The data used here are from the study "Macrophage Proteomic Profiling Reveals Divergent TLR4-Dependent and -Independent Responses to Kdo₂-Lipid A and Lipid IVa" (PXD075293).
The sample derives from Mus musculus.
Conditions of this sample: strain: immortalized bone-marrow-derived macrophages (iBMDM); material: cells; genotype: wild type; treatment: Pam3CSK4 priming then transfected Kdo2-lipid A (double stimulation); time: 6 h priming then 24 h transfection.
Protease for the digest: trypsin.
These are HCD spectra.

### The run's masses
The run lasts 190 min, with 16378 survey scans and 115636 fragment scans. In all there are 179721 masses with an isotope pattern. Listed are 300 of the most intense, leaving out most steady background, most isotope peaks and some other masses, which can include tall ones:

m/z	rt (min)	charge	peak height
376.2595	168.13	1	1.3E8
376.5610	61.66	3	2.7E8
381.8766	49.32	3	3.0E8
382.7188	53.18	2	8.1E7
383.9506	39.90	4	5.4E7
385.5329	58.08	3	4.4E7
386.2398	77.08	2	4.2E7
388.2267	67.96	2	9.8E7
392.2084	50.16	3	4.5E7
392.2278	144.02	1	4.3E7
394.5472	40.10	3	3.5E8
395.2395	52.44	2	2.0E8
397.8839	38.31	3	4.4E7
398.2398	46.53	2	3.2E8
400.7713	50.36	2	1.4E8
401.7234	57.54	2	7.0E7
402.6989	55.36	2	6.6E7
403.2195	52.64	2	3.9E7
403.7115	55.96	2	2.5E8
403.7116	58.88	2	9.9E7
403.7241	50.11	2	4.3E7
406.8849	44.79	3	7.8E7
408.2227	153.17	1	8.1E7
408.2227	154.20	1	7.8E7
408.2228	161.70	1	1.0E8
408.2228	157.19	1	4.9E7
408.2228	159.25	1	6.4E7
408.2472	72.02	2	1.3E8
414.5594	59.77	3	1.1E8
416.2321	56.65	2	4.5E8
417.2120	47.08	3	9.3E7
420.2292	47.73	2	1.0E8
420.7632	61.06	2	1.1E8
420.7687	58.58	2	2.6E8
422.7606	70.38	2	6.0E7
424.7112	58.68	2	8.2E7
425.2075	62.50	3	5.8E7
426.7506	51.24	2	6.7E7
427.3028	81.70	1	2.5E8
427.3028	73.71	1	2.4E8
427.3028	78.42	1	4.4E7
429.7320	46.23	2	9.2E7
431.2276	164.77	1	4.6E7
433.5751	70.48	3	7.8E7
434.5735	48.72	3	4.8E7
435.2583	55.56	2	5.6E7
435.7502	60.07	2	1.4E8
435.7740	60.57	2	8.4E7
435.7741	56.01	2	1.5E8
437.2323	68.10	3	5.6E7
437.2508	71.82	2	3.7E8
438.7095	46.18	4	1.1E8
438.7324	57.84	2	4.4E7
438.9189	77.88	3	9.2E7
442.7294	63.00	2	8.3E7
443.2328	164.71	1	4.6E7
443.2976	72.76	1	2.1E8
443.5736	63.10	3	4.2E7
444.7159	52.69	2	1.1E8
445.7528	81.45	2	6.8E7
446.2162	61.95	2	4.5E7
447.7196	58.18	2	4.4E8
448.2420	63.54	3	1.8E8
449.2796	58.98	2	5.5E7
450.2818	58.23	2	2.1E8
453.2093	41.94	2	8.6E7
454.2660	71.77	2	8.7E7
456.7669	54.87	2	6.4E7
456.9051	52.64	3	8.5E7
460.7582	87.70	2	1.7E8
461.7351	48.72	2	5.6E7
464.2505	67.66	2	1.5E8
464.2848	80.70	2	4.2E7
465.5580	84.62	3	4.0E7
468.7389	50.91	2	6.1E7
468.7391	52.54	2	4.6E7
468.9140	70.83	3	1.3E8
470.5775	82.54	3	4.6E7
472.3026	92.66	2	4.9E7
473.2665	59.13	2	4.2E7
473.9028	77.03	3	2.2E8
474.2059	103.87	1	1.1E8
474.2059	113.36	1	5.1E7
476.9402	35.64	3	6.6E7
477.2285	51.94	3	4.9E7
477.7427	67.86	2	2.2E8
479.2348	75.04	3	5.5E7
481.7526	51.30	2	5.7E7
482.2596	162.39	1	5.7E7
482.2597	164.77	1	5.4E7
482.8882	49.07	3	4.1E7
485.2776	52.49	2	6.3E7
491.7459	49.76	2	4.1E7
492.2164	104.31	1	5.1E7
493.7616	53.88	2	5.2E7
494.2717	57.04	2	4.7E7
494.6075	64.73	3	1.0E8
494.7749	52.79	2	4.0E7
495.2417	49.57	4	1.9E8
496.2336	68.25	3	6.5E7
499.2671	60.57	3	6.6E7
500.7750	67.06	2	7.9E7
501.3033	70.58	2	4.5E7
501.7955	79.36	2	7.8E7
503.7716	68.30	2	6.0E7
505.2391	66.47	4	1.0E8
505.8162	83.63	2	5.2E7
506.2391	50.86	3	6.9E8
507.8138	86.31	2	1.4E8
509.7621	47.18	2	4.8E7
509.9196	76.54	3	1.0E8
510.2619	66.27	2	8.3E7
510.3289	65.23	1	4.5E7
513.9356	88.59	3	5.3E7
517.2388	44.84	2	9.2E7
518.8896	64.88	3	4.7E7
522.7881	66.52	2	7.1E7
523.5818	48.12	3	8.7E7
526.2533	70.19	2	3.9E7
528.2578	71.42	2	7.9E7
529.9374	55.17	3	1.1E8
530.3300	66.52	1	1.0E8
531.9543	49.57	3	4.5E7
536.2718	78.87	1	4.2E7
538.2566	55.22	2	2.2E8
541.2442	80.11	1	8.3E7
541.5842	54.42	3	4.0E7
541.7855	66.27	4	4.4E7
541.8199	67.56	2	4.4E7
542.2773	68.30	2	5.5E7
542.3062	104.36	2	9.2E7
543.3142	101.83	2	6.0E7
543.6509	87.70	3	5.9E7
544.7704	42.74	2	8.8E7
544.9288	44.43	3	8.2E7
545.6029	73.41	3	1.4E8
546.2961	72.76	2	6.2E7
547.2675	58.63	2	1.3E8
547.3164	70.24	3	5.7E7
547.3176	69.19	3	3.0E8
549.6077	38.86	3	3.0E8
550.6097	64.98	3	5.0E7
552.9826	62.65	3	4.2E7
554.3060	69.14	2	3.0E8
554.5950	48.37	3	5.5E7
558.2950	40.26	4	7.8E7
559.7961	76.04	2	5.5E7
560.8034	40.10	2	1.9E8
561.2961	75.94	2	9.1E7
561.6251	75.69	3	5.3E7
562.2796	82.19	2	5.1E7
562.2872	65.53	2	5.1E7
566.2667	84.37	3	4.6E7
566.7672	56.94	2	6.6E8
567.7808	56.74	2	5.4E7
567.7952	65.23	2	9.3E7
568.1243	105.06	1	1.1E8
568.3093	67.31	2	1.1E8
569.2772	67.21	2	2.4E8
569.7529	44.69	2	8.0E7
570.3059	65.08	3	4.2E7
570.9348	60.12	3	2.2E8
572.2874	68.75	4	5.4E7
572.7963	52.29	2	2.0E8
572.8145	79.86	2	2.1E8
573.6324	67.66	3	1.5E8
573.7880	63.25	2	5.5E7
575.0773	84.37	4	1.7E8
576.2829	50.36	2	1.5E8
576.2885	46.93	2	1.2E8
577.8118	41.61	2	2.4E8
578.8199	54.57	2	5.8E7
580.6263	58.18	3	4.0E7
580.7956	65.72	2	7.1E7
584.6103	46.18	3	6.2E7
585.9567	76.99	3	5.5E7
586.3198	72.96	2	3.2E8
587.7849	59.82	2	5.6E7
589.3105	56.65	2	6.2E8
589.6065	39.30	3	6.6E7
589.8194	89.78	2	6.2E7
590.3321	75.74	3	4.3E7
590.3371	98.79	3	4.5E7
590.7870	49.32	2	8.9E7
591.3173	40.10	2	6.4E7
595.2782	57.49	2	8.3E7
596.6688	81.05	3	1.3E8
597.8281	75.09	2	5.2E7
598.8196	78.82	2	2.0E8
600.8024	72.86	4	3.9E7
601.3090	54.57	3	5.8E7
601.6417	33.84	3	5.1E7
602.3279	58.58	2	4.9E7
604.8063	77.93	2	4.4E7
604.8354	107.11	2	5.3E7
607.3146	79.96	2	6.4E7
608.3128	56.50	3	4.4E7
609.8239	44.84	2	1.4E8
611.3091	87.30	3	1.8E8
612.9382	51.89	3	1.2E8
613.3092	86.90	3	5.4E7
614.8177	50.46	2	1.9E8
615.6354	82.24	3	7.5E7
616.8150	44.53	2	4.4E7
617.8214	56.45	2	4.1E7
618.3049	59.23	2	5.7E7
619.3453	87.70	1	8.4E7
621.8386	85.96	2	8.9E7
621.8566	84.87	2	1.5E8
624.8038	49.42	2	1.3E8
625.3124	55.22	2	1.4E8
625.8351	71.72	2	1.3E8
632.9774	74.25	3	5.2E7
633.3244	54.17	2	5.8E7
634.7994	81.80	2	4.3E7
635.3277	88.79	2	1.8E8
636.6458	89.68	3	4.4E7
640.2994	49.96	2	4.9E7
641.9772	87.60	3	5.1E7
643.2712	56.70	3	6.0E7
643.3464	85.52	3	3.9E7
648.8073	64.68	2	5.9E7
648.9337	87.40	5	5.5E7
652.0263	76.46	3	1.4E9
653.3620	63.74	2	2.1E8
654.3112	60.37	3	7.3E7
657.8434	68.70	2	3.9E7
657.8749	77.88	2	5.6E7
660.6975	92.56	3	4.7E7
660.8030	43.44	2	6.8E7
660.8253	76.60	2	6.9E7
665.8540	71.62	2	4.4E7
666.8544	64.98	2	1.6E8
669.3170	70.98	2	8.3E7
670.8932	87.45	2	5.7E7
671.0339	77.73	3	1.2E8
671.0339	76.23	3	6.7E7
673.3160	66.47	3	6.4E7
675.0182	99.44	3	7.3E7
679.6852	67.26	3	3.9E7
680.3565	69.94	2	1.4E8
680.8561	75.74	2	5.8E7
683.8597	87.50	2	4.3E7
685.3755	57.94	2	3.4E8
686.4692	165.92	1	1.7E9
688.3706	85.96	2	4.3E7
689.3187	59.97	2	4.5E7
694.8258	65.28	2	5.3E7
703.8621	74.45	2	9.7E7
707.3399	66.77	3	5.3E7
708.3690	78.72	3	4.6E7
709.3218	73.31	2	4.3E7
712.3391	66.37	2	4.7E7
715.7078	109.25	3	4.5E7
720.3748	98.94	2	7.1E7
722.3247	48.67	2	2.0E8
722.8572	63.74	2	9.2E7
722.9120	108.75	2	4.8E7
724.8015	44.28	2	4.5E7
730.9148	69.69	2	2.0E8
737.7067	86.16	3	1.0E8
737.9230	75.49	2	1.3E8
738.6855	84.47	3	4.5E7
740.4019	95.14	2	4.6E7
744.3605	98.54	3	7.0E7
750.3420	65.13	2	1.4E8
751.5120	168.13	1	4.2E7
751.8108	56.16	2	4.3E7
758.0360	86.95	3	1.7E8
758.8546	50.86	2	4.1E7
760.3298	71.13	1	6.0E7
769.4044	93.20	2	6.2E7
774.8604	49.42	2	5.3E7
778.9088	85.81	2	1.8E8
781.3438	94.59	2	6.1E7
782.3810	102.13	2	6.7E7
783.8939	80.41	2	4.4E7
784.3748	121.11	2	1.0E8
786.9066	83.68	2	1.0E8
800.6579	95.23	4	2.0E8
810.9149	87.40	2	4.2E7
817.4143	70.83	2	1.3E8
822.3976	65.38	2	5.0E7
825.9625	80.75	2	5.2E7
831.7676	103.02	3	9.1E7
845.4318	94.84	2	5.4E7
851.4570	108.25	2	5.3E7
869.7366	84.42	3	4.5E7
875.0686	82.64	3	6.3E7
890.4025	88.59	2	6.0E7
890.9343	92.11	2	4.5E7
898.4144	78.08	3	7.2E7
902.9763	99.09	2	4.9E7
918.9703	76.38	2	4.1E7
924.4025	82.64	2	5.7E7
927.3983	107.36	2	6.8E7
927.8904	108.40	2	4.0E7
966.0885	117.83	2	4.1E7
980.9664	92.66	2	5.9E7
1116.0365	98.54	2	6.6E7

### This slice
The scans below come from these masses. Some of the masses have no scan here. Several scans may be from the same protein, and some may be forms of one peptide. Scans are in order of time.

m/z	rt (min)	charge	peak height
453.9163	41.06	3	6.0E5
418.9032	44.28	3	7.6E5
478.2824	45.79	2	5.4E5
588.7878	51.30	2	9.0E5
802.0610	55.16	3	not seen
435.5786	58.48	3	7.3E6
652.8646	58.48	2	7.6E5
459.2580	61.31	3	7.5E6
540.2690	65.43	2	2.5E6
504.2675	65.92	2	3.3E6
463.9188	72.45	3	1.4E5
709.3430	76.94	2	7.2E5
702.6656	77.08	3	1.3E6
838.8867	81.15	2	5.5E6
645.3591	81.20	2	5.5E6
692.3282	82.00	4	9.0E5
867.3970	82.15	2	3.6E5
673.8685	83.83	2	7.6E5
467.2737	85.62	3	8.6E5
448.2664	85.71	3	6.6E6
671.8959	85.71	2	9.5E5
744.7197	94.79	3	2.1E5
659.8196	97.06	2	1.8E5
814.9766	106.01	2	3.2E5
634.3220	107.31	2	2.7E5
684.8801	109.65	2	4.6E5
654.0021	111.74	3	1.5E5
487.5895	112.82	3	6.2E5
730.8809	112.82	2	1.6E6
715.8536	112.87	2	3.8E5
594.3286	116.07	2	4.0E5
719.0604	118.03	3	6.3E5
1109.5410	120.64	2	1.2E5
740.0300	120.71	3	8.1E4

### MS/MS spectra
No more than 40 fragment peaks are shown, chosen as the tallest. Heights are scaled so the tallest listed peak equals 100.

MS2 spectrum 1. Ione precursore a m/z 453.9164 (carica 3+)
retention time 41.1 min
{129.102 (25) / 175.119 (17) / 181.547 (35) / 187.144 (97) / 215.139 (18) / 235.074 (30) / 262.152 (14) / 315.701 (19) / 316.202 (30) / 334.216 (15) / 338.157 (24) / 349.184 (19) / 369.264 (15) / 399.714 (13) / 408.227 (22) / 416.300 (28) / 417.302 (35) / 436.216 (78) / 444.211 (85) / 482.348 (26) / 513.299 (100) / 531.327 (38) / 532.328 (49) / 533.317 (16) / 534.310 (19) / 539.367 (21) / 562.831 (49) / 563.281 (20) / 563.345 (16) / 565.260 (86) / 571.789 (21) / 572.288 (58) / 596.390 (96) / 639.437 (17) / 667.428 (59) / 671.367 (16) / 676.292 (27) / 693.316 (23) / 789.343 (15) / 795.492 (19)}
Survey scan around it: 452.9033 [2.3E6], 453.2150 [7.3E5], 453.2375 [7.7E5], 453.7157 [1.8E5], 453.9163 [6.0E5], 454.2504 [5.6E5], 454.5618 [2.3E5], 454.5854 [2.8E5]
Proposed peptides:
1. RLVIGGAQESSSR [99%]
Assignments: 175.119 = y1; 262.152 = y2; 334.216 = b7++; 338.157 = y6-H2O++; 349.184 = y3; 369.264 = b3; 436.216 = y4; 482.348 = b4; 539.367 = b5; 565.260 = y5; 596.390 = b6; 639.437 = a7; 667.428 = b7; 676.292 = y6-NH3; 693.316 = y6; 795.492 = b8

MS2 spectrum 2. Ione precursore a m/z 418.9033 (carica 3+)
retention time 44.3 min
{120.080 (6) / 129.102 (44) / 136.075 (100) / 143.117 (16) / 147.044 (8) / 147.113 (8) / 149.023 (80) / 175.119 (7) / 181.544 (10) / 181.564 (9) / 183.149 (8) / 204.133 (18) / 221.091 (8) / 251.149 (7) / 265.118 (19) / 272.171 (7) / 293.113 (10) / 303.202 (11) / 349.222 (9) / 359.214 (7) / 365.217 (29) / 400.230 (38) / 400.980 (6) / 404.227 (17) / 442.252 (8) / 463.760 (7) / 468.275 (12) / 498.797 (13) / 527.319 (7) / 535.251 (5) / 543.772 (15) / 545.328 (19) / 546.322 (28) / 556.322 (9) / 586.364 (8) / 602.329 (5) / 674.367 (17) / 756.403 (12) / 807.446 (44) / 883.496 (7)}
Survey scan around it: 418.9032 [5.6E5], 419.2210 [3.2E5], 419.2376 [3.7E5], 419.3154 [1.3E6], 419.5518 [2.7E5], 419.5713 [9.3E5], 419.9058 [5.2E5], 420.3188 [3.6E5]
Proposed peptides:
1. YGVKPGPGVGAPR [99%]
Assignments: 136.075 = imm. Y; 175.119 = y1; 221.091 = b2; 272.171 = y2; 400.230 = y4; 404.227 = y9++; 468.275 = y10++; 546.322 = y12++; 556.322 = y6; 602.329 = b6; 756.403 = b8; 807.446 = y9

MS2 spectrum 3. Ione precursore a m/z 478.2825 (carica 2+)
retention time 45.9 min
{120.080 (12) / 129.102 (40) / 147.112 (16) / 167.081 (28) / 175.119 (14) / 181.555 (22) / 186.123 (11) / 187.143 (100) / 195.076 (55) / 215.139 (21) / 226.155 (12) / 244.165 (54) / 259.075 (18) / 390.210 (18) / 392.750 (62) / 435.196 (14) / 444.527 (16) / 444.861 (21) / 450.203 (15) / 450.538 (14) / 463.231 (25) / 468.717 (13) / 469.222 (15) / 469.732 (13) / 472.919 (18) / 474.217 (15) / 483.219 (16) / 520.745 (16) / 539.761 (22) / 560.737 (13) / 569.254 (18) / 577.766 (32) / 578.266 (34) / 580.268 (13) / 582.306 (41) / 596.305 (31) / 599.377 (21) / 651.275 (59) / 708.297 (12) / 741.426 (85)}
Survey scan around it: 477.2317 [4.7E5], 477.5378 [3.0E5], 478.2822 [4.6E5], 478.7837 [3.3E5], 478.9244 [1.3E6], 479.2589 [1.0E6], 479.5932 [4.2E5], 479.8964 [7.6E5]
Proposed peptides:
1. TISSGIHLK [90%]
Assignments: 129.102 = y1-H2O; 147.112 = y1; 187.143 = a2; 215.139 = b2; 741.426 = y7
Another precursor seems to contribute: YRDTDGKELLPK [z=3] - 244.165 = y2; 435.196 = b3; 599.377 = y5; 651.275 = b5; 708.297 = b6

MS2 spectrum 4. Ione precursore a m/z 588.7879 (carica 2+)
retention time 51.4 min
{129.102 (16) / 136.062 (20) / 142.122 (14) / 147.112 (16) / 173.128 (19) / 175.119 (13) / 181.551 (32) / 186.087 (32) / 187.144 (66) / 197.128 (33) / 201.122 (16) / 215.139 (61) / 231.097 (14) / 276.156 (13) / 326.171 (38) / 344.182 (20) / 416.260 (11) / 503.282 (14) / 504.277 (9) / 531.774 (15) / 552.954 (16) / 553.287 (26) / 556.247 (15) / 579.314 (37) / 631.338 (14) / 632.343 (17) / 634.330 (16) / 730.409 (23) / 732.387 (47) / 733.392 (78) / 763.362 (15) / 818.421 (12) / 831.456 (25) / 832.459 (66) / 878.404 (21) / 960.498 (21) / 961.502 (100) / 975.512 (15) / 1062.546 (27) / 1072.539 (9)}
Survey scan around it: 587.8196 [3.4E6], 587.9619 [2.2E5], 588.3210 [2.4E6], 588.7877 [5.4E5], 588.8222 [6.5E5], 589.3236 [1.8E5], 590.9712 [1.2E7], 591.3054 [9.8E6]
Proposed peptides:
1. ANIDEAM[+15.9949]LQR [90%]
Assignments: 175.119 = y1; 186.087 = b2; 416.260 = y3; 634.330 = y5; 878.404 = y7

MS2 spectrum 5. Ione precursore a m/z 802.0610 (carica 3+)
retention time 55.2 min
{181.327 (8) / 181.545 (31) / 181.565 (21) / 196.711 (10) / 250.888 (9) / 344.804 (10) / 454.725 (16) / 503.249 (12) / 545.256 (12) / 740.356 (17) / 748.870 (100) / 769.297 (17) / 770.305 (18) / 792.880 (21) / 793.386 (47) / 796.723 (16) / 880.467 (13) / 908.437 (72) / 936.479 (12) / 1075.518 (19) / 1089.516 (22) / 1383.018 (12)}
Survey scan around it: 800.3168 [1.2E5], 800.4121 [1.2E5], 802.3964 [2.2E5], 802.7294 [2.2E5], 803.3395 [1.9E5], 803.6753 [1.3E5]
Proposed peptides:
1. RC[+57.0215]APPASPAPPVNPATADAAGSGSGK [60%]
2. something else [40%]
Assignments: 454.725 = b9++; 503.249 = b10++; 545.256 = y13++; 740.356 = b7; 748.870 = y17++; 908.437 = b9; 1089.516 = y13

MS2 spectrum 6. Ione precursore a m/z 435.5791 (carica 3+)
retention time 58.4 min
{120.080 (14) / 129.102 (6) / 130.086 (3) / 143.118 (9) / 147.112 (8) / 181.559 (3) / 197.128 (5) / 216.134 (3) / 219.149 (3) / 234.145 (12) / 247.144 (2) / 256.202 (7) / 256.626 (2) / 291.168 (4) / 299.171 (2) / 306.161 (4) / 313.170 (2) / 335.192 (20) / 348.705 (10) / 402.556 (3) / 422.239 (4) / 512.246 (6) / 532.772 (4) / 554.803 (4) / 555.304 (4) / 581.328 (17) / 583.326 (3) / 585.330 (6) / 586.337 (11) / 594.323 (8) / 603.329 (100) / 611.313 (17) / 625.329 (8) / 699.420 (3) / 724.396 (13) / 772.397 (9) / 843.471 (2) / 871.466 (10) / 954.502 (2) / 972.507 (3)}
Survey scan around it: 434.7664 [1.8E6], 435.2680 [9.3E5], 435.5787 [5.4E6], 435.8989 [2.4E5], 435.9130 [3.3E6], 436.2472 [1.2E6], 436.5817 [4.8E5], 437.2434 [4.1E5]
Proposed peptides:
1. VPREELFVTSK [99%]
Assignments: 120.080 = imm. F; 129.102 = y1-H2O; 130.086 = y1-NH3; 147.112 = y1; 197.128 = b2; 216.134 = y2-H2O; 219.149 = internal-FV-CO; 234.145 = y2; 247.144 = internal-FV; 291.168 = y5++; 306.161 = b5++; 335.192 = y3; 402.556 = y10+++; 512.246 = internal-PREE; 554.803 = y9++; 555.304 = y9++ M+1; 581.328 = y5; 594.323 = y10-H2O++; 603.329 = y10++; 611.313 = b5; 625.329 = internal-PREEL; 724.396 = b6; 772.397 = internal-PREELF; 843.471 = a7; 871.466 = b7

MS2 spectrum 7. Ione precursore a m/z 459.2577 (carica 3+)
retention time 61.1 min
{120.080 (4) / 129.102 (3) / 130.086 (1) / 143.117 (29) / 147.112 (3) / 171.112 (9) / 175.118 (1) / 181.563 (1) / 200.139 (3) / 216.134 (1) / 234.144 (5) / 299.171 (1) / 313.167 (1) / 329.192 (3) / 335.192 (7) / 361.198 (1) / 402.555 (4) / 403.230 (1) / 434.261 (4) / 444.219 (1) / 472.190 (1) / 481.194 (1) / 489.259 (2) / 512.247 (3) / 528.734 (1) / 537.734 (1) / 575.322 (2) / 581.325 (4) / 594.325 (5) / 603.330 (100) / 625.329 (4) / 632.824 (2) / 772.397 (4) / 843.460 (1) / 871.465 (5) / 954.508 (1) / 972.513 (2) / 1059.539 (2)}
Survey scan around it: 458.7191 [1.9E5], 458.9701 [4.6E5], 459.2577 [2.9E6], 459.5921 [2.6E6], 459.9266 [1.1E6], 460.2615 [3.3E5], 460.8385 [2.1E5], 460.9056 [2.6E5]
Against scan 6, the neutral mass is about 71.04 Da heavier. The peaks in common include that scan's y1, y2, y3, y5, y10++ and y10+++.
Proposed peptides:
1. AVPREELFVTSK [99%]
Assignments: 120.080 = imm. F; 129.102 = y1-H2O; 130.086 = y1-NH3; 143.117 = a2; 147.112 = y1; 171.112 = b2; 216.134 = y2-H2O; 234.144 = y2; 335.192 = y3; 402.555 = y10+++; 403.230 = y7-H2O++; 434.261 = y4; 512.247 = internal-PREE; 581.325 = y5; 594.325 = y10-H2O++; 603.330 = y10++; 625.329 = internal-PREEL; 772.397 = internal-PREELF

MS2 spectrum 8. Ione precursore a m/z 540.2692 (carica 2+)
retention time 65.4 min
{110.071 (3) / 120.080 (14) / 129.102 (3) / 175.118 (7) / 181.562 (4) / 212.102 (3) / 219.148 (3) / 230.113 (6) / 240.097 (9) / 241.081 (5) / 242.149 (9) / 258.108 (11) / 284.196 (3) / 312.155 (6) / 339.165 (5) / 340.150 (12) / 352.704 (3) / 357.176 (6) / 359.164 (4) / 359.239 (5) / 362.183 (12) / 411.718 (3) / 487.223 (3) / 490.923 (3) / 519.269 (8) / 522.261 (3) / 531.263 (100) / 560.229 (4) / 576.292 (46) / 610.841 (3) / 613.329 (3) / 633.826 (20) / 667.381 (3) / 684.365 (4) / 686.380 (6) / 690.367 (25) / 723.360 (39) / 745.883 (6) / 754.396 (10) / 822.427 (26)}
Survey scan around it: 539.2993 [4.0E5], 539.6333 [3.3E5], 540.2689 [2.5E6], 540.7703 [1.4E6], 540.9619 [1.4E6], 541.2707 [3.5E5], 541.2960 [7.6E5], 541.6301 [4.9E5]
Proposed peptides:
1. QEVFGC[+57.0215]AIR [99%]
Assignments: 120.080 = imm. F; 175.118 = y1; 230.113 = a2; 240.097 = b2-H2O; 241.081 = b2-NH3; 258.108 = b2; 339.165 = b3-H2O; 340.150 = b3-NH3; 357.176 = b3; 359.239 = y3; 362.183 = y6++; 411.718 = y7++; 519.269 = y4; 531.263 = prec-H2O++; 576.292 = y5; 723.360 = y6; 822.427 = y7

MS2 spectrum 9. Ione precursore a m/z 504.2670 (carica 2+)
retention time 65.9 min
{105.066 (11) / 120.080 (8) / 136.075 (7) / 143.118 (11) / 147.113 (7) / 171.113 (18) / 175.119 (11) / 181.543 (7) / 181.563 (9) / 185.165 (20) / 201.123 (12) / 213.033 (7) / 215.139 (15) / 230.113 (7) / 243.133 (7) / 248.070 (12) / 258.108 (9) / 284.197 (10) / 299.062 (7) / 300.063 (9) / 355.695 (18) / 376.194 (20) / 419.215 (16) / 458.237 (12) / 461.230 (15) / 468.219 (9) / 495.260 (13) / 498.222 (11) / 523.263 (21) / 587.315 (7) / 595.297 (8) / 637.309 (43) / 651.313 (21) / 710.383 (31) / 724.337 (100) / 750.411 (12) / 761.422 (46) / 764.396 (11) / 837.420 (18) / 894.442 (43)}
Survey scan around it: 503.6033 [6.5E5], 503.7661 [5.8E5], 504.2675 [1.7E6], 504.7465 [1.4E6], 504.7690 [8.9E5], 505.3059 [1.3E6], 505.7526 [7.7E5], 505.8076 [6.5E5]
Proposed peptides:
1. LGLSNFNSR [99%]
Assignments: 120.080 = imm. F; 143.118 = a2; 171.113 = b2; 175.119 = y1; 201.123 = internal-LS; 284.197 = b3; 376.194 = y3; 419.215 = y7++; 495.260 = prec-H2O++; 523.263 = y4; 637.309 = y5; 724.337 = y6; 837.420 = y7; 894.442 = y8

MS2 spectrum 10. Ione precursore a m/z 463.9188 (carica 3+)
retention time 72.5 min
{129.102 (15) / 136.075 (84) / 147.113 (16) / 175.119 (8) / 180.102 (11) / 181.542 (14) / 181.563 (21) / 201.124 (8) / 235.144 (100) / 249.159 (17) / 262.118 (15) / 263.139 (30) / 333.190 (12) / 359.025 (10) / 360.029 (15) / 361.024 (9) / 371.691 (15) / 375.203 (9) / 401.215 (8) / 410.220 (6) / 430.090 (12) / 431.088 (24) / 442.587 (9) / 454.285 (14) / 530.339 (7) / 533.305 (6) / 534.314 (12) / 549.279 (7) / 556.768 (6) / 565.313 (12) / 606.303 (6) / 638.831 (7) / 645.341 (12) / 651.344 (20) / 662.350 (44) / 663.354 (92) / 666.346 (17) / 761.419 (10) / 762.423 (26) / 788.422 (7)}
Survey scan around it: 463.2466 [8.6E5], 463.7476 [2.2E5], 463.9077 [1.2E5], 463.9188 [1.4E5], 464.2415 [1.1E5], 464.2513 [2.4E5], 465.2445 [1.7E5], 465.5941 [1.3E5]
Proposed peptides:
1. LM[+15.9949]DLLEEGLK[+57.0215]R [35%]
2. something else [65%]
Assignments: 175.119 = y1; 442.587 = prec-CH4SO+++; 530.339 = y4; 565.313 = y9++; 638.831 = y10++; 788.422 = y6

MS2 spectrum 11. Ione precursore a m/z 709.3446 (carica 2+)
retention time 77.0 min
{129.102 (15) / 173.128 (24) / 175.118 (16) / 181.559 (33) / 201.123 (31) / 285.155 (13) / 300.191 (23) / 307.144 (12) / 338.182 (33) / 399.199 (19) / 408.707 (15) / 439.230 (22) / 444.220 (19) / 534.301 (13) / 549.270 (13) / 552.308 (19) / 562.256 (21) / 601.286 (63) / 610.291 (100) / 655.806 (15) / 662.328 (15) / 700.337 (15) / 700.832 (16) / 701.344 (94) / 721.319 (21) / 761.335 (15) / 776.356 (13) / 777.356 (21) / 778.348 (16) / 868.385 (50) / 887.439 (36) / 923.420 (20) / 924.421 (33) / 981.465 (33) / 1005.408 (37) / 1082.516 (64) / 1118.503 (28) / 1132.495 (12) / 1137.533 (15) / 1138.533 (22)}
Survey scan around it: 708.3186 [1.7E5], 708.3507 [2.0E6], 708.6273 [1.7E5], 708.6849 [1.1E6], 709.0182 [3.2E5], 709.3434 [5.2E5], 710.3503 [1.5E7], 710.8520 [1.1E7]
Proposed peptides:
1. SLVIDEGEDDLGR [80%]
2. something else [20%]
Assignments: 173.128 = a2; 175.118 = y1; 201.123 = b2; 300.191 = b3; 700.337 = prec-H2O++; 700.832 = prec-NH3++; 761.335 = y7; 1005.408 = y9

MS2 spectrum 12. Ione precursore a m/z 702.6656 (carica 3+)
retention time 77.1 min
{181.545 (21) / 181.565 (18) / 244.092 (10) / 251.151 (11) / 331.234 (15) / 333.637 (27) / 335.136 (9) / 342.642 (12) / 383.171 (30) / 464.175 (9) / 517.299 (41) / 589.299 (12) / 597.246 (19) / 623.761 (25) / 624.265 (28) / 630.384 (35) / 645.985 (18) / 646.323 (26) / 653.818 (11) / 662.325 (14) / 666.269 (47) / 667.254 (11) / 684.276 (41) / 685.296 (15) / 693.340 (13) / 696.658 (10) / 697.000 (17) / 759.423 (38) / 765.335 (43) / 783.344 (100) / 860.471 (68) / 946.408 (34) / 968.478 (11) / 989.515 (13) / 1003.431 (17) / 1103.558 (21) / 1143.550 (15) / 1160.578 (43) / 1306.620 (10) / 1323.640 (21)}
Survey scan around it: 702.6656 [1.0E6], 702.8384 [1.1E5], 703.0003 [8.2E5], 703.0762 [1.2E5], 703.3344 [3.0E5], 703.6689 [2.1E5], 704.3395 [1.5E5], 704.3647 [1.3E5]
Proposed peptides:
1. HIDC[+57.0215]ASVYGNETEIGEALK [99%]
Assignments: 244.092 = internal-NE; 251.151 = b2; 331.234 = y3; 333.637 = b6-H2O++; 335.136 = internal-YGN; 342.642 = b6++; 383.171 = b7-H2O++; 464.175 = internal-YGNE; 517.299 = y5; 597.246 = b5; 623.761 = b11++; 624.265 = b11++ M+1; 630.384 = y6; 662.325 = y12++; 666.269 = b6-H2O; 684.276 = b6; 696.658 = prec-H2O+++; 759.423 = y7; 765.335 = b7-H2O; 783.344 = b7; 860.471 = y8; 946.408 = b8; 989.515 = y9; 1003.431 = b9; 1103.558 = y10; 1143.550 = y11-NH3; 1160.578 = y11; 1306.620 = y12-NH3; 1323.640 = y12

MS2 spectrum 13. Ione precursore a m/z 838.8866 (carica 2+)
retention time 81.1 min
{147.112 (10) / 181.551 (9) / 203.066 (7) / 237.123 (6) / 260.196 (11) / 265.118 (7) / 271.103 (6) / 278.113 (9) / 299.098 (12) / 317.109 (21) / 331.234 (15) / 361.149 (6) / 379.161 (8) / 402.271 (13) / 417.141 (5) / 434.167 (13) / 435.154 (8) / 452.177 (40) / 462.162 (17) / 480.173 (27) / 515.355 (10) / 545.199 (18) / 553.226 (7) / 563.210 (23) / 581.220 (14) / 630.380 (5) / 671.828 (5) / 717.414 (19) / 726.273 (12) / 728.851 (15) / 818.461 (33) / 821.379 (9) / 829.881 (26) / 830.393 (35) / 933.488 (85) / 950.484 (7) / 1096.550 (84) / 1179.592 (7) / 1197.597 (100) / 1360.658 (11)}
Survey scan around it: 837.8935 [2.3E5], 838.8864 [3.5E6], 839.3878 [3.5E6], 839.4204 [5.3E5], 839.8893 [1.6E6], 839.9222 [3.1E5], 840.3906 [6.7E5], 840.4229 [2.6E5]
Proposed peptides:
1. SDGGYTYDTSDLAAIK [99%]
Assignments: 147.112 = y1; 203.066 = b2; 237.123 = internal-YT-CO; 260.196 = y2; 265.118 = internal-YT; 278.113 = internal-GGY; 299.098 = b4-H2O; 317.109 = b4; 331.234 = y3; 379.161 = internal-GGYT; 402.271 = y4; 452.177 = a5; 462.162 = b5-H2O; 480.173 = b5; 515.355 = y5; 553.226 = a6; 563.210 = b6-H2O; 581.220 = b6; 630.380 = y6; 671.828 = y12-H2O++; 717.414 = y7; 726.273 = b7-H2O; 728.851 = y14-H2O++; 818.461 = y8; 829.881 = prec-H2O++; 933.488 = y9; 1096.550 = y10; 1179.592 = y11-H2O; 1197.597 = y11; 1360.658 = y12

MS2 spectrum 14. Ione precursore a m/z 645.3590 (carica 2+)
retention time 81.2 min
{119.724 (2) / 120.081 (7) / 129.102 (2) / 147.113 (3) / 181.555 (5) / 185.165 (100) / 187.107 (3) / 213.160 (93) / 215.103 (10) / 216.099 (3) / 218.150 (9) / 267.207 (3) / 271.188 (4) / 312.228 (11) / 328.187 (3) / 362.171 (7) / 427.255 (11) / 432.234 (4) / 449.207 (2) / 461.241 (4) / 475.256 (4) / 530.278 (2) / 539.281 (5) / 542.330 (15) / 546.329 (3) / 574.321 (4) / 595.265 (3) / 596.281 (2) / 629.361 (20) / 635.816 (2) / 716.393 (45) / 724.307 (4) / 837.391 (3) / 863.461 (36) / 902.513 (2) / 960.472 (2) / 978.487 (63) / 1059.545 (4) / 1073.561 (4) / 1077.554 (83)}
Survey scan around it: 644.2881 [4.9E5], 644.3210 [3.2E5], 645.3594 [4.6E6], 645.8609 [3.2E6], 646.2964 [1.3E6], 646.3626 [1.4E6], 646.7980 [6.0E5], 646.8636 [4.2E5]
Proposed peptides:
1. VIVDFSSPNIAK [99%]
Assignments: 120.081 = imm. F; 129.102 = y1-H2O; 147.113 = y1; 185.165 = a2; 187.107 = internal-VD-CO; 213.160 = b2; 215.103 = internal-VD; 218.150 = y2; 312.228 = b3; 328.187 = internal-IVD; 362.171 = internal-VDF; 427.255 = b4; 432.234 = y8++; 475.256 = internal-IVDF; 530.278 = y10-H2O++; 539.281 = y10++; 542.330 = y5; 546.329 = a5; 574.321 = b5; 629.361 = y6; 716.393 = y7; 863.461 = y8; 960.472 = y9-H2O; 978.487 = y9; 1059.545 = y10-H2O; 1077.554 = y10

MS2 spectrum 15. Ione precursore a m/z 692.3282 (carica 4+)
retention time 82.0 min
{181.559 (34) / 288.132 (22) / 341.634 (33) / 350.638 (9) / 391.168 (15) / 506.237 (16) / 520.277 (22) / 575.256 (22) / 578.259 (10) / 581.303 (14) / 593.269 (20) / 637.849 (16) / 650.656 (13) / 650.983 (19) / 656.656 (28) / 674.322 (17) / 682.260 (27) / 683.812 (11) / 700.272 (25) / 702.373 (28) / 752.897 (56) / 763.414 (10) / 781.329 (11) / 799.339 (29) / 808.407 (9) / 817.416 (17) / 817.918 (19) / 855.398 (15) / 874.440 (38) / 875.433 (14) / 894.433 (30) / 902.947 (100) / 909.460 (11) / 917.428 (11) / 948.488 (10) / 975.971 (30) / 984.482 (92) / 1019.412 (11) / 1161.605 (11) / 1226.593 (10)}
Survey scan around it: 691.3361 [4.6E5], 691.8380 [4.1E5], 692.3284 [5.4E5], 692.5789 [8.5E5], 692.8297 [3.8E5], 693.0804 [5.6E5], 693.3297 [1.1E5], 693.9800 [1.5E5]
Proposed peptides:
1. H[+15.9949]IDC[+57.0215]ASVYGNETEIGEALKESVGSGK [35%]
2. something else [65%]
Assignments: 341.634 = b6-H2O++; 350.638 = b6++; 391.168 = b7-H2O++; 581.303 = y12++; 637.849 = y13++; 656.656 = y19+++; 682.260 = b6-H2O; 700.272 = b6; 702.373 = y14++; 752.897 = y15++; 781.329 = b7-H2O; 799.339 = b7; 808.407 = y16-H2O++; 817.416 = y16++; 817.918 = y16++ M+1; 874.440 = y17++; 894.433 = y18-NH3++; 902.947 = y18++; 975.971 = y19-NH3++; 984.482 = y19++; 1019.412 = b9; 1161.605 = y12

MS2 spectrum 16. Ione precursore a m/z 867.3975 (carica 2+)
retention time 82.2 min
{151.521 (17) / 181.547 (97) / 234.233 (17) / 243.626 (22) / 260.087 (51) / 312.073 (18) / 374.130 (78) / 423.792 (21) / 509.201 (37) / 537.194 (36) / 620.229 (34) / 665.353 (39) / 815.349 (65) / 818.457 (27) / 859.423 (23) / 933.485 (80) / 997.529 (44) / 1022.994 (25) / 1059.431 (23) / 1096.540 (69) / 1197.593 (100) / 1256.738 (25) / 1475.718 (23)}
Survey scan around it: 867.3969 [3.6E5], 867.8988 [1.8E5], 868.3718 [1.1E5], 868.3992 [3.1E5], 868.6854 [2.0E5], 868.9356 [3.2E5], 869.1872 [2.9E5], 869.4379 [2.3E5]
Proposed peptides:
1. [+57.0215]-SDGGYTYDTSDLAAIK [30%]
2. SD[+57.0215]GGYTYDTSDLAAIK [5%]
3. something else [65%]
Assignments (best match): 260.087 = b2; 374.130 = b4; 509.201 = a5; 537.194 = b5; 620.229 = b6-H2O; 818.457 = y8; 933.485 = y9; 1096.540 = y10; 1197.593 = y11

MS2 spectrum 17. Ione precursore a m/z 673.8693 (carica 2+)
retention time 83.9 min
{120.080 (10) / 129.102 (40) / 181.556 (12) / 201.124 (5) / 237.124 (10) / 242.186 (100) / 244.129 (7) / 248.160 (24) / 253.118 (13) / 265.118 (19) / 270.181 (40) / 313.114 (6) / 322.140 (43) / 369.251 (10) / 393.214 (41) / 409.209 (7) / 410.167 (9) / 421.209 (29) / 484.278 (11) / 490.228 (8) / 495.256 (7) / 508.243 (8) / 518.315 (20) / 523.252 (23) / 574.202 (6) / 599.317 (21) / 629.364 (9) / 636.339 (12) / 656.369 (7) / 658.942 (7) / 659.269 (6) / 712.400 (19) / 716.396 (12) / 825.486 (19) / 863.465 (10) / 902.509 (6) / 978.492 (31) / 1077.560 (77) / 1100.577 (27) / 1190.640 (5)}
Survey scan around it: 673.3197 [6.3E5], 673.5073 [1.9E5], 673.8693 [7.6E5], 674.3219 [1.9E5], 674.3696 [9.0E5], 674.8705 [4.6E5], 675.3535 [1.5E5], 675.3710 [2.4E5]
Against scan 14, the neutral mass is about 57.02 Da heavier. Shared peaks include scan 14's y6, y7, y8, y9 and y10. Moved by the same mass: scan 14's b2 to 270.181, b3 to 369.251, b4 to 484.278.
Proposed peptides:
1. [+57.0215]-VIVDFSSPNIAK [80%]
2. something else [20%]
Assignments: 120.080 = imm. F; 129.102 = a1; 201.124 = y2-NH3; 242.186 = a2; 270.181 = b2; 322.140 = internal-FSS; 369.251 = b3; 484.278 = b4; 629.364 = y6; 716.396 = y7; 863.465 = y8; 978.492 = y9; 1077.560 = y10; 1190.640 = y11

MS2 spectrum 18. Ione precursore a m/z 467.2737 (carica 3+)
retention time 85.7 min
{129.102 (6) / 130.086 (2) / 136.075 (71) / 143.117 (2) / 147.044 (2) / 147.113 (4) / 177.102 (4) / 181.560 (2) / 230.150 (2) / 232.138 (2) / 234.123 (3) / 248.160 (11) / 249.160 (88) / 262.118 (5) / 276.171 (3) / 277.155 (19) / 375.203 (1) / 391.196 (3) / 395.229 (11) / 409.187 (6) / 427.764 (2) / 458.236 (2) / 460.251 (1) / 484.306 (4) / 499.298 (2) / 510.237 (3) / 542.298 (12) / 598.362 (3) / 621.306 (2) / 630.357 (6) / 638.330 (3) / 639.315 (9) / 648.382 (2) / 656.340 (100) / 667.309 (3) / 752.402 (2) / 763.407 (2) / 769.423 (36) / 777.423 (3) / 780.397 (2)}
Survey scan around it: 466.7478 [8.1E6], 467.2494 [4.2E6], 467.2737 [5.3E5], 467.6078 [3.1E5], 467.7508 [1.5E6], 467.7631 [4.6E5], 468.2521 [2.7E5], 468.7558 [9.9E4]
Proposed peptides:
1. GFDILGIK[+57.0215]PVQR [35%]
2. something else [65%]
Assignments: 177.102 = a2; 427.764 = y7++; 484.306 = y8++; 499.298 = y4; 598.362 = y10++

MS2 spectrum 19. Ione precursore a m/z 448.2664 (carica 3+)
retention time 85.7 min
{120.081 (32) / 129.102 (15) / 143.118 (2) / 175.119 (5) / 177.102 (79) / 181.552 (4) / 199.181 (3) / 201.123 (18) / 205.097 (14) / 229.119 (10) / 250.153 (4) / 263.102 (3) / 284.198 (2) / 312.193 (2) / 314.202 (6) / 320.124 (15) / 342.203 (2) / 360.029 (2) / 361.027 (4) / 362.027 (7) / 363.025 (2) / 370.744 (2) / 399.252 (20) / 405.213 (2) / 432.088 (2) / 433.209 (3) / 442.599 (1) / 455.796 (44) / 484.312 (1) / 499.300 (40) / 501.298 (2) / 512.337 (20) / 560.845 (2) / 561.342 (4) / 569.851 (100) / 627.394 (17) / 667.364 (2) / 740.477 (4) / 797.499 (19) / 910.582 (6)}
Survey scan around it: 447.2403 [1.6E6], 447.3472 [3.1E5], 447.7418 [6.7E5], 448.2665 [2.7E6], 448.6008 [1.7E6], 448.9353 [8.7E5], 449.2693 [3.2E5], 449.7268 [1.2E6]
Proposed peptides:
1. GFDILGIKPVQR [99%]
Assignments: 120.081 = imm. F; 175.119 = y1; 177.102 = a2; 201.123 = internal-DI-CO; 205.097 = b2; 229.119 = internal-DI; 250.153 = y4++; 263.102 = internal-FD; 284.198 = internal-ILG; 314.202 = y5++; 320.124 = b3; 342.203 = internal-DIL; 370.744 = y6++; 399.252 = y7++; 405.213 = a4; 433.209 = b4; 455.796 = y8++; 499.300 = y4; 512.337 = y9++; 560.845 = y10-H2O++; 561.342 = y10-NH3++; 569.851 = y10++; 627.394 = y5; 740.477 = y6; 797.499 = y7; 910.582 = y8

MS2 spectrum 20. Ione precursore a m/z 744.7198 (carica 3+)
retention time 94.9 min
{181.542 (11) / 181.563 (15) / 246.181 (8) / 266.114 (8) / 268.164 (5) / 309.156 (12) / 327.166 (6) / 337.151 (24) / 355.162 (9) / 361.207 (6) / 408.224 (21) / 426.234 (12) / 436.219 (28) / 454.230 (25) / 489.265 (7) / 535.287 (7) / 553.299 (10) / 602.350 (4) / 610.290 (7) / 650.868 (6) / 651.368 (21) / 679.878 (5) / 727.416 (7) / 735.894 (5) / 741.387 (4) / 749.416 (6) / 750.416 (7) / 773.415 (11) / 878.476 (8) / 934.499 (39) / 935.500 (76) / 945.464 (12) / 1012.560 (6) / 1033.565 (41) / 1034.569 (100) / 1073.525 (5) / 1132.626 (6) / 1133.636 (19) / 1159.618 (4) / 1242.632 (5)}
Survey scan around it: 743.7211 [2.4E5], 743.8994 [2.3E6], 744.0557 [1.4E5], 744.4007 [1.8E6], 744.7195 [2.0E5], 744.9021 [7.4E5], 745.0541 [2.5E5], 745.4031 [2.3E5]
Proposed peptides:
1. RPVGGFLLDGFQGDPAVTETR [90%]
Assignments: 436.219 = y8-NH3++; 727.416 = b7; 773.415 = y7; 945.464 = y9; 1012.560 = b10; 1073.525 = y10; 1159.618 = b11

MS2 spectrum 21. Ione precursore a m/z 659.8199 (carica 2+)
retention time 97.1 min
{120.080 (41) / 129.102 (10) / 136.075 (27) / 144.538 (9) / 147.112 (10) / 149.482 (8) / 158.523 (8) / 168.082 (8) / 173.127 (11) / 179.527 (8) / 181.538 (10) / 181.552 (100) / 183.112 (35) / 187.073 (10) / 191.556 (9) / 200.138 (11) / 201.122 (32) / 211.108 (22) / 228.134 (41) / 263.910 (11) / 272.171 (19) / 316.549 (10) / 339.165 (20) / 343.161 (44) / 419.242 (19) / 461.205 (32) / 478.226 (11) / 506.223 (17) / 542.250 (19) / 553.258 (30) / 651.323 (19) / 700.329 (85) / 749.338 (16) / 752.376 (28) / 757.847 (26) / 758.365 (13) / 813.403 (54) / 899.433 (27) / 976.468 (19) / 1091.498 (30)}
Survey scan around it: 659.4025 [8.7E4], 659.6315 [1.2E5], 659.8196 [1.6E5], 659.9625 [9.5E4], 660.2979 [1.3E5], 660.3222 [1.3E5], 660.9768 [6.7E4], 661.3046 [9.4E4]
Proposed peptides:
1. LNDYIFSFD[+57.0215]K [70%]
2. something else [30%]
Assignments: 120.080 = imm. F; 129.102 = y1-H2O; 136.075 = imm. Y; 147.112 = y1; 200.138 = a2; 211.108 = b2-NH3; 228.134 = b2; 343.161 = b3; 478.226 = a4; 506.223 = b4; 553.258 = y4; 700.329 = y5; 749.338 = b6-NH3; 813.403 = y6; 976.468 = y7; 1091.498 = y8

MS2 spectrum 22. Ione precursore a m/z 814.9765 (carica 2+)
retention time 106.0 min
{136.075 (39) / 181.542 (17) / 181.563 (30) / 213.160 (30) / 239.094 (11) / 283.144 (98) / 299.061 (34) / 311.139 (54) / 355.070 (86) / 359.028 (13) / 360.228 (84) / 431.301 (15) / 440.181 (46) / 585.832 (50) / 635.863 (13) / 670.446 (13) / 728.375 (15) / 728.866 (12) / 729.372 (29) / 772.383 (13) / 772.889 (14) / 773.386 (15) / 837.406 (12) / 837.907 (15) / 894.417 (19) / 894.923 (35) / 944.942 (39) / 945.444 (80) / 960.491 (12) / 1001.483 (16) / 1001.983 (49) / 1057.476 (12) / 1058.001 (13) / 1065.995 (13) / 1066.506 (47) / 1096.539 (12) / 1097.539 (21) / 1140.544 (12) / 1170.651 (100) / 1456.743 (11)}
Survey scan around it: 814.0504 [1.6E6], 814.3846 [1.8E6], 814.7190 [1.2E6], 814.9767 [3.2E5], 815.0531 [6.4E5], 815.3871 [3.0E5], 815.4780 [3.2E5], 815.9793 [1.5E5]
Proposed peptides:
1. IVFVPGC[+57.0215]SVPLTIVK [90%]
Assignments: 213.160 = b2; 360.228 = b3; 585.832 = y11++; 670.446 = y6; 1170.651 = y11

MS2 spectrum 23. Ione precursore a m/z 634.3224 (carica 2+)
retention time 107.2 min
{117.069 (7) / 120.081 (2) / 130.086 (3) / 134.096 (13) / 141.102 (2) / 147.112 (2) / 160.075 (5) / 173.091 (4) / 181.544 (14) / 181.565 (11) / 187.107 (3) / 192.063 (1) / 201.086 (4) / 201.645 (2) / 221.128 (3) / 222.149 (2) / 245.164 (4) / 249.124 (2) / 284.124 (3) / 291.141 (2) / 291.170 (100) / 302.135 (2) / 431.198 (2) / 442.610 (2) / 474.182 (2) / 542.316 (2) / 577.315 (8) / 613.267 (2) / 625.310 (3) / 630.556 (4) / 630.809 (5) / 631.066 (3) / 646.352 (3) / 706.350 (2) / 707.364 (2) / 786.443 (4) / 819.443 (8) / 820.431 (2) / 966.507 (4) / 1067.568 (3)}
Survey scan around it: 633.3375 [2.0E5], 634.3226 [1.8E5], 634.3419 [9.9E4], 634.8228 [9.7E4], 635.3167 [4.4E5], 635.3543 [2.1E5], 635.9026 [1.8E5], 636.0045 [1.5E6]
Proposed peptides:
1. AETFLEPWFK [99%]
Assignments: 120.081 = imm. F; 130.086 = y1-NH3; 147.112 = y1; 173.091 = a2; 201.086 = b2; 284.124 = b3-H2O; 302.135 = b3; 431.198 = b4-H2O; 577.315 = y4; 625.310 = prec-H2O++; 706.350 = y5; 819.443 = y6; 966.507 = y7; 1067.568 = y8

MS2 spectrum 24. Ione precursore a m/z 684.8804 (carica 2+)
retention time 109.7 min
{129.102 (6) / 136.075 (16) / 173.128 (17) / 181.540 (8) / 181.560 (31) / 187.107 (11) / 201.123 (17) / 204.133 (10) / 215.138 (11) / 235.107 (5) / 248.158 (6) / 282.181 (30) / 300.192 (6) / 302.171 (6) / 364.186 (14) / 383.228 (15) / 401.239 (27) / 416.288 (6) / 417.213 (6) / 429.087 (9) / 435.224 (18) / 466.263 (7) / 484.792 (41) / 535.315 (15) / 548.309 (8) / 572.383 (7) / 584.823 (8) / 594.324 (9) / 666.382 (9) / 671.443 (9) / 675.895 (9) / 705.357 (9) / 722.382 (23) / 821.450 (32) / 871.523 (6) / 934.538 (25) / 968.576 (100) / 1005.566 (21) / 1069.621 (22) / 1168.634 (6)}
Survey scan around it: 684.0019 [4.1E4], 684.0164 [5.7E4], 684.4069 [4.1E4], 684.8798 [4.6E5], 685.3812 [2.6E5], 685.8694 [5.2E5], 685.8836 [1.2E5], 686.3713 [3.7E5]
Proposed peptides:
1. SLYALVQQFATK [99%]
Assignments: 129.102 = y1-H2O; 136.075 = imm. Y; 173.128 = a2; 201.123 = b2; 248.158 = y2; 302.171 = y3-NH3; 364.186 = b3; 417.213 = b4-H2O; 435.224 = b4; 466.263 = y4; 548.309 = b5; 584.823 = y10++; 594.324 = y5; 705.357 = y6-NH3; 722.382 = y6; 821.450 = y7; 934.538 = y8; 1005.566 = y9; 1168.634 = y10

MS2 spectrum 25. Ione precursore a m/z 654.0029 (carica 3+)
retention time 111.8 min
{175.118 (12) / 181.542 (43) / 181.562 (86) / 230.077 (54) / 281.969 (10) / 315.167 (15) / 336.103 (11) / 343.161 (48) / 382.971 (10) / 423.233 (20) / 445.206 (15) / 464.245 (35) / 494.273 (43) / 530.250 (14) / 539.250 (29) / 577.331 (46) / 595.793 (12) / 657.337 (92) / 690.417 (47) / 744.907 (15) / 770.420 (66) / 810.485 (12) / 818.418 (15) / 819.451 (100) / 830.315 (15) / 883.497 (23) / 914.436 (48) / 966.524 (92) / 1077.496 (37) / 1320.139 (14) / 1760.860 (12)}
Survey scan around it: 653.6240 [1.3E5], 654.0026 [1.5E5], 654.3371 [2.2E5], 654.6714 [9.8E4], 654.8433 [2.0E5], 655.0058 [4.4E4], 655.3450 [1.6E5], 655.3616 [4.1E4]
Proposed peptides:
1. LDDRGNTAAYLLYAFTR [90%]
Assignments: 175.118 = y1; 423.233 = y3; 494.273 = y4; 530.250 = b10-H2O++; 539.250 = b10++; 595.793 = b11++; 657.337 = y5; 770.420 = y6; 883.497 = y7; 914.436 = b9; 1077.496 = b10

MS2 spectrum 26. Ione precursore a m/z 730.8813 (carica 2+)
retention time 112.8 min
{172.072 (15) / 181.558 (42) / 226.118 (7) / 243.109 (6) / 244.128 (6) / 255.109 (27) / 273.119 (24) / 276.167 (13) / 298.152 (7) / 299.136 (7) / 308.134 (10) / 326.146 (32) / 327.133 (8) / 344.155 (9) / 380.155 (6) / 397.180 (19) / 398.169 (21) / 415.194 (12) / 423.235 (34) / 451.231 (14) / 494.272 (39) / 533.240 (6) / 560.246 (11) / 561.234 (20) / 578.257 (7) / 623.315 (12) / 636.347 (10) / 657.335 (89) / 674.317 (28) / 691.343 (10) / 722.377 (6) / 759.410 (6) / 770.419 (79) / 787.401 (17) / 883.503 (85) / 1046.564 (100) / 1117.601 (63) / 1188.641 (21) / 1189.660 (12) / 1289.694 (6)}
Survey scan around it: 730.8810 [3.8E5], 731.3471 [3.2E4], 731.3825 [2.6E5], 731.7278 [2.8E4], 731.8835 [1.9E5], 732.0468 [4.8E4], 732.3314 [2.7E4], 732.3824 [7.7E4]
Relative to scan 25, the neutral mass is about 499.24 Da lighter. Shared peaks include that scan's y3, y4, y5, y6 and y7. Shifted by that mass: scan 25's b9 to 415.194 (b5 here), b10 to 578.257 (b6 here).
Proposed peptides:
1. GNTAAYLLYAFTR [99%]
Assignments: 172.072 = b2; 226.118 = internal-TAA-H2O; 244.128 = internal-TAA; 255.109 = b3-H2O; 273.119 = b3; 276.167 = y2; 326.146 = b4-H2O; 327.133 = b4-NH3; 344.155 = b4; 397.180 = b5-H2O; 398.169 = b5-NH3; 415.194 = b5; 423.235 = y3; 494.272 = y4; 560.246 = b6-H2O; 561.234 = b6-NH3; 578.257 = b6; 636.347 = y11-H2O++; 657.335 = y5; 674.317 = b7-NH3; 691.343 = b7; 770.419 = y6; 787.401 = b8-NH3; 883.503 = y7; 1046.564 = y8; 1117.601 = y9; 1188.641 = y10; 1289.694 = y11

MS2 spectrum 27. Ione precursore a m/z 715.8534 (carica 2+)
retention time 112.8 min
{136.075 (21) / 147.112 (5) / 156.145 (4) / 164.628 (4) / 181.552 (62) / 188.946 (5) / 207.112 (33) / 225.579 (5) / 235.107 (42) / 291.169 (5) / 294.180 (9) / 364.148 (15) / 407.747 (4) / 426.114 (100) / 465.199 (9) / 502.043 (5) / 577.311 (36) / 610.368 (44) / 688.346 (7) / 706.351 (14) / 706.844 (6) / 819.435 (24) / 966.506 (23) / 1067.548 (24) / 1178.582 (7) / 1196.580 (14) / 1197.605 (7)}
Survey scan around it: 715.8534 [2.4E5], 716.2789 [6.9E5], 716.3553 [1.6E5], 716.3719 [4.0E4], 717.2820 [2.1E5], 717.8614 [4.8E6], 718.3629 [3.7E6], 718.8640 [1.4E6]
Relative to scan 23, this peptide measures about 163.06 Da heavier. Recurring here: that scan's y1, y4, y5, y6, y7 and y8. Shifted by that mass: that scan's b2 to 364.148 (b3 here), b3 to 465.199 (b4 here).
Proposed peptides:
1. YAETFLEPWFK [99%]
Assignments: 136.075 = imm. Y; 147.112 = y1; 207.112 = a2; 235.107 = b2; 294.180 = y2; 364.148 = b3; 465.199 = b4; 577.311 = y4; 688.346 = y5-H2O; 706.351 = y5; 706.844 = prec-H2O++; 819.435 = y6; 966.506 = y7; 1067.548 = y8; 1178.582 = y9-H2O; 1196.580 = y9

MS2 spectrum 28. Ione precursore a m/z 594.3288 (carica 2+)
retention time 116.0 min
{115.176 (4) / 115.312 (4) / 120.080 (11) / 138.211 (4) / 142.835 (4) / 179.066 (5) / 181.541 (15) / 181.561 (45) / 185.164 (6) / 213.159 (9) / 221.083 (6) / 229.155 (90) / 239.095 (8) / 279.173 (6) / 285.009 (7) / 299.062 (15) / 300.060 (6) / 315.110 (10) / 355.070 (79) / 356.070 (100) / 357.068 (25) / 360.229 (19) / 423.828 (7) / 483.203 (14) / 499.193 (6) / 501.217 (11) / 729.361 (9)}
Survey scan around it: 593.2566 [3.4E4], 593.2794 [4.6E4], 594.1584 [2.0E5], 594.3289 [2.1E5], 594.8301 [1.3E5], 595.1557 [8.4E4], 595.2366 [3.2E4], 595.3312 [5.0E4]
Relative to scan 22, the neutral mass is about 441.30 Da lighter. Shared peaks include that scan's b2 and b3. Moved by the same mass: that scan's y6 to 229.155 (y2 here), y11 to 729.361 (y7 here).
Proposed peptides:
1. IVFVPGC[+57.0215]SVPL [75%]
2. something else [25%]
Assignments: 120.080 = imm. F; 185.164 = a2; 213.159 = b2; 229.155 = y2; 315.110 = internal-PGC[+57.0215]; 360.229 = b3; 729.361 = y7

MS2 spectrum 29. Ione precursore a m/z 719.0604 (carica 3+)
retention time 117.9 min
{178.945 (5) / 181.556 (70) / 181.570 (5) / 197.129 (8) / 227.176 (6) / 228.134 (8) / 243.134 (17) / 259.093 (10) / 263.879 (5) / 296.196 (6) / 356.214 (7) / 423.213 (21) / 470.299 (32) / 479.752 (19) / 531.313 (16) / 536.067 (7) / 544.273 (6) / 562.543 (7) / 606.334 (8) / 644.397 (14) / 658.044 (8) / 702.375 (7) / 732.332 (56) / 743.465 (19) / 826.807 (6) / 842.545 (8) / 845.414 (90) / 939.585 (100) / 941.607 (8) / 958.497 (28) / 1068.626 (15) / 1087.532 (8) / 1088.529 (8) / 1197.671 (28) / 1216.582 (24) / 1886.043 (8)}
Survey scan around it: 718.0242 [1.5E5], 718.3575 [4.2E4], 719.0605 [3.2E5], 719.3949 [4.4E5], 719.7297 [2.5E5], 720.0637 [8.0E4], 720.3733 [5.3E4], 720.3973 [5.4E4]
Proposed peptides:
1. H[+57.0215]PDEPVLLEEPVVLALAEK [30%]
2. HPDE[+57.0215]PVLLEEPVVLALAEK [15%]
3. HPD[+57.0215]EPVLLEEPVVLALAEK [15%]
4. [+57.0215]-HPDEPVLLEEPVVLALAEK [10%]
5. something else [30%]
Assignments (best match): 197.129 = internal-PV; 227.176 = internal-LL; 243.134 = internal-LE; 259.093 = internal-EE; 296.196 = internal-PVV; 356.214 = internal-LLE; 423.213 = b7++; 470.299 = y9++; 479.752 = b8++; 531.313 = y5; 544.273 = b9++; 644.397 = y6; 732.332 = b6; 743.465 = y7; 845.414 = b7; 939.585 = y9; 958.497 = b8; 1068.626 = y10; 1087.532 = b9; 1088.529 = b9 M+1; 1197.671 = y11; 1216.582 = b10

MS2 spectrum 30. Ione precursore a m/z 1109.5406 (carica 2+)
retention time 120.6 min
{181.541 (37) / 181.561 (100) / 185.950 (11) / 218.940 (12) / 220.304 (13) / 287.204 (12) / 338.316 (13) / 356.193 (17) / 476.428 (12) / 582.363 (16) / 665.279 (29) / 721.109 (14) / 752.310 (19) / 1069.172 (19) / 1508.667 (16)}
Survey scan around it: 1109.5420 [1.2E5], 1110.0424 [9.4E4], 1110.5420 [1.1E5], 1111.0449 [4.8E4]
Proposed peptides:
1. ILQNIQVFDFTFSPEEM[+31.9898]K [35%]
2. something else [65%]
Assignments: 356.193 = internal-LQN; 582.363 = b5; 665.279 = y5; 752.310 = y6; 1508.667 = y12

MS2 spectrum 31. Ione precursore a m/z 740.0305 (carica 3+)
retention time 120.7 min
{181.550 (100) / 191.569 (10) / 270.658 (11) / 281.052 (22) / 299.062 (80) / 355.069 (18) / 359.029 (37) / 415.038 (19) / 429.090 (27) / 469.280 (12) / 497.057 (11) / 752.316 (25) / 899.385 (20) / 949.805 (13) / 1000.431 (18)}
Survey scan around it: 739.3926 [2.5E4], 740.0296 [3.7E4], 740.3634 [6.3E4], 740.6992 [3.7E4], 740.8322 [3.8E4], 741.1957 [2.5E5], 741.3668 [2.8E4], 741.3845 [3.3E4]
Proposed peptides:
1. ILQNIQVFDFTFSP[+15.9949]EEM[+15.9949]K [35%]
2. something else [65%]
Assignments: 469.280 = b4; 752.316 = y6; 899.385 = y7; 1000.431 = y8

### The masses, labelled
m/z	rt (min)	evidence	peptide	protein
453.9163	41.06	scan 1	RLVIGGAQESSSR	Ppp1r18
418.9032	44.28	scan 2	YGVKPGPGVGAPR	Ppp1r18
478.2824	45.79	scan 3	TISSGIHLK	Pf4
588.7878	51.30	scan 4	ANIDEAM[+15.9949]LQR	Rars1
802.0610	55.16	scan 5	RC[+57.0215]APPASPAPPVNPATADAAGSGSGK (uncertain)	Ppp1r18, if the peptide is right
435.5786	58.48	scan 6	VPREELFVTSK	Akr1a1
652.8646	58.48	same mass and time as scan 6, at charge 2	VPREELFVTSK	Akr1a1
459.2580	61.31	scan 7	AVPREELFVTSK	Akr1a1
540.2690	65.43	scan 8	QEVFGC[+57.0215]AIR	Rars1
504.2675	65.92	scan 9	LGLSNFNSR	Akr1a1
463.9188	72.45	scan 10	LM[+15.9949]DLLEEGLK[+57.0215]R (only a guess)	Rars1, if the peptide is right
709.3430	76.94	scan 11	SLVIDEGEDDLGR (uncertain)	Ccs, if the peptide is right
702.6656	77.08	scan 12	HIDC[+57.0215]ASVYGNETEIGEALK	Akr1a1
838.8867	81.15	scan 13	SDGGYTYDTSDLAAIK	Rars1
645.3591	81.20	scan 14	VIVDFSSPNIAK	Rars1
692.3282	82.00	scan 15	H[+15.9949]IDC[+57.0215]ASVYGNETEIGEALKESVGSGK (only a guess)	Akr1a1, if the peptide is right
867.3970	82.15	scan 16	[+57.0215]-SDGGYTYDTSDLAAIK (only a guess)	Rars1, if the peptide is right
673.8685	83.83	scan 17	[+57.0215]-VIVDFSSPNIAK (uncertain)	Rars1, if the peptide is right
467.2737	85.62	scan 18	GFDILGIK[+57.0215]PVQR (only a guess)	Rars1, if the peptide is right
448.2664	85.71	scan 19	GFDILGIKPVQR	Rars1
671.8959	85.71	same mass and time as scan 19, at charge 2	GFDILGIKPVQR	Rars1
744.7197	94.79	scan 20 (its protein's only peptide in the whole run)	RPVGGFLLDGFQGDPAVTETR	Qtrt2 (rests on one peptide)
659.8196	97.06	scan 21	LNDYIFSFD[+57.0215]K (uncertain)	Rars1, if the peptide is right
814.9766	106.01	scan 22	IVFVPGC[+57.0215]SVPLTIVK	Rars1
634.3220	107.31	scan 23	AETFLEPWFK	Thumpd1
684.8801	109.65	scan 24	SLYALVQQFATK	Smpdl3a
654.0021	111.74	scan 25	LDDRGNTAAYLLYAFTR	Rars1
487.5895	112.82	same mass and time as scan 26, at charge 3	GNTAAYLLYAFTR	Rars1
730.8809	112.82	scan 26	GNTAAYLLYAFTR	Rars1
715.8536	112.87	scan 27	YAETFLEPWFK	Thumpd1
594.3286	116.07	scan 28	IVFVPGC[+57.0215]SVPL (uncertain)	Rars1, if the peptide is right
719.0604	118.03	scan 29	H[+57.0215]PDEPVLLEEPVVLALAEK (only a guess)	Akr1a1, if the peptide is right
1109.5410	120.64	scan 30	ILQNIQVFDFTFSPEEM[+31.9898]K (only a guess)	Akr1a1, if the peptide is right
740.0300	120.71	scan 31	ILQNIQVFDFTFSP[+15.9949]EEM[+15.9949]K (only a guess)	Akr1a1, if the peptide is right

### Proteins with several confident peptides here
- Scans 1 and 2: 2 peptides of Phostensin (Ppp1r18, Q8BQ30). These scans cover residues 154-166 and 434-446 of its 594 residues. Scan 5 may belong here too.
- Scans 4, 8, 13, 14, 19, 22, 25 and 26: 8 peptides of Arginine--tRNA ligase, cytoplasmic (Rars1, Q9D0I9). These scans cover residues 81-89, 194-205, 363-393, 524-540, 548-557 and 648-659 of its 660 residues. Scans 10, 16, 17, 18, 21 and 28 may belong here too.
- Scans 6, 7, 9 and 12: 4 peptides of Aldo-keto reductase family 1 member A1 (Akr1a1, Q9JII6). These scans cover residues 43-61, 69-80 and 159-167 of its 325 residues. Scans 15, 29, 30 and 31 may belong here too.
- Scans 23 and 27: 2 peptides of THUMP domain-containing protein 1 (Thumpd1, Q99J36). These scans cover residues 179-189 of its 350 residues.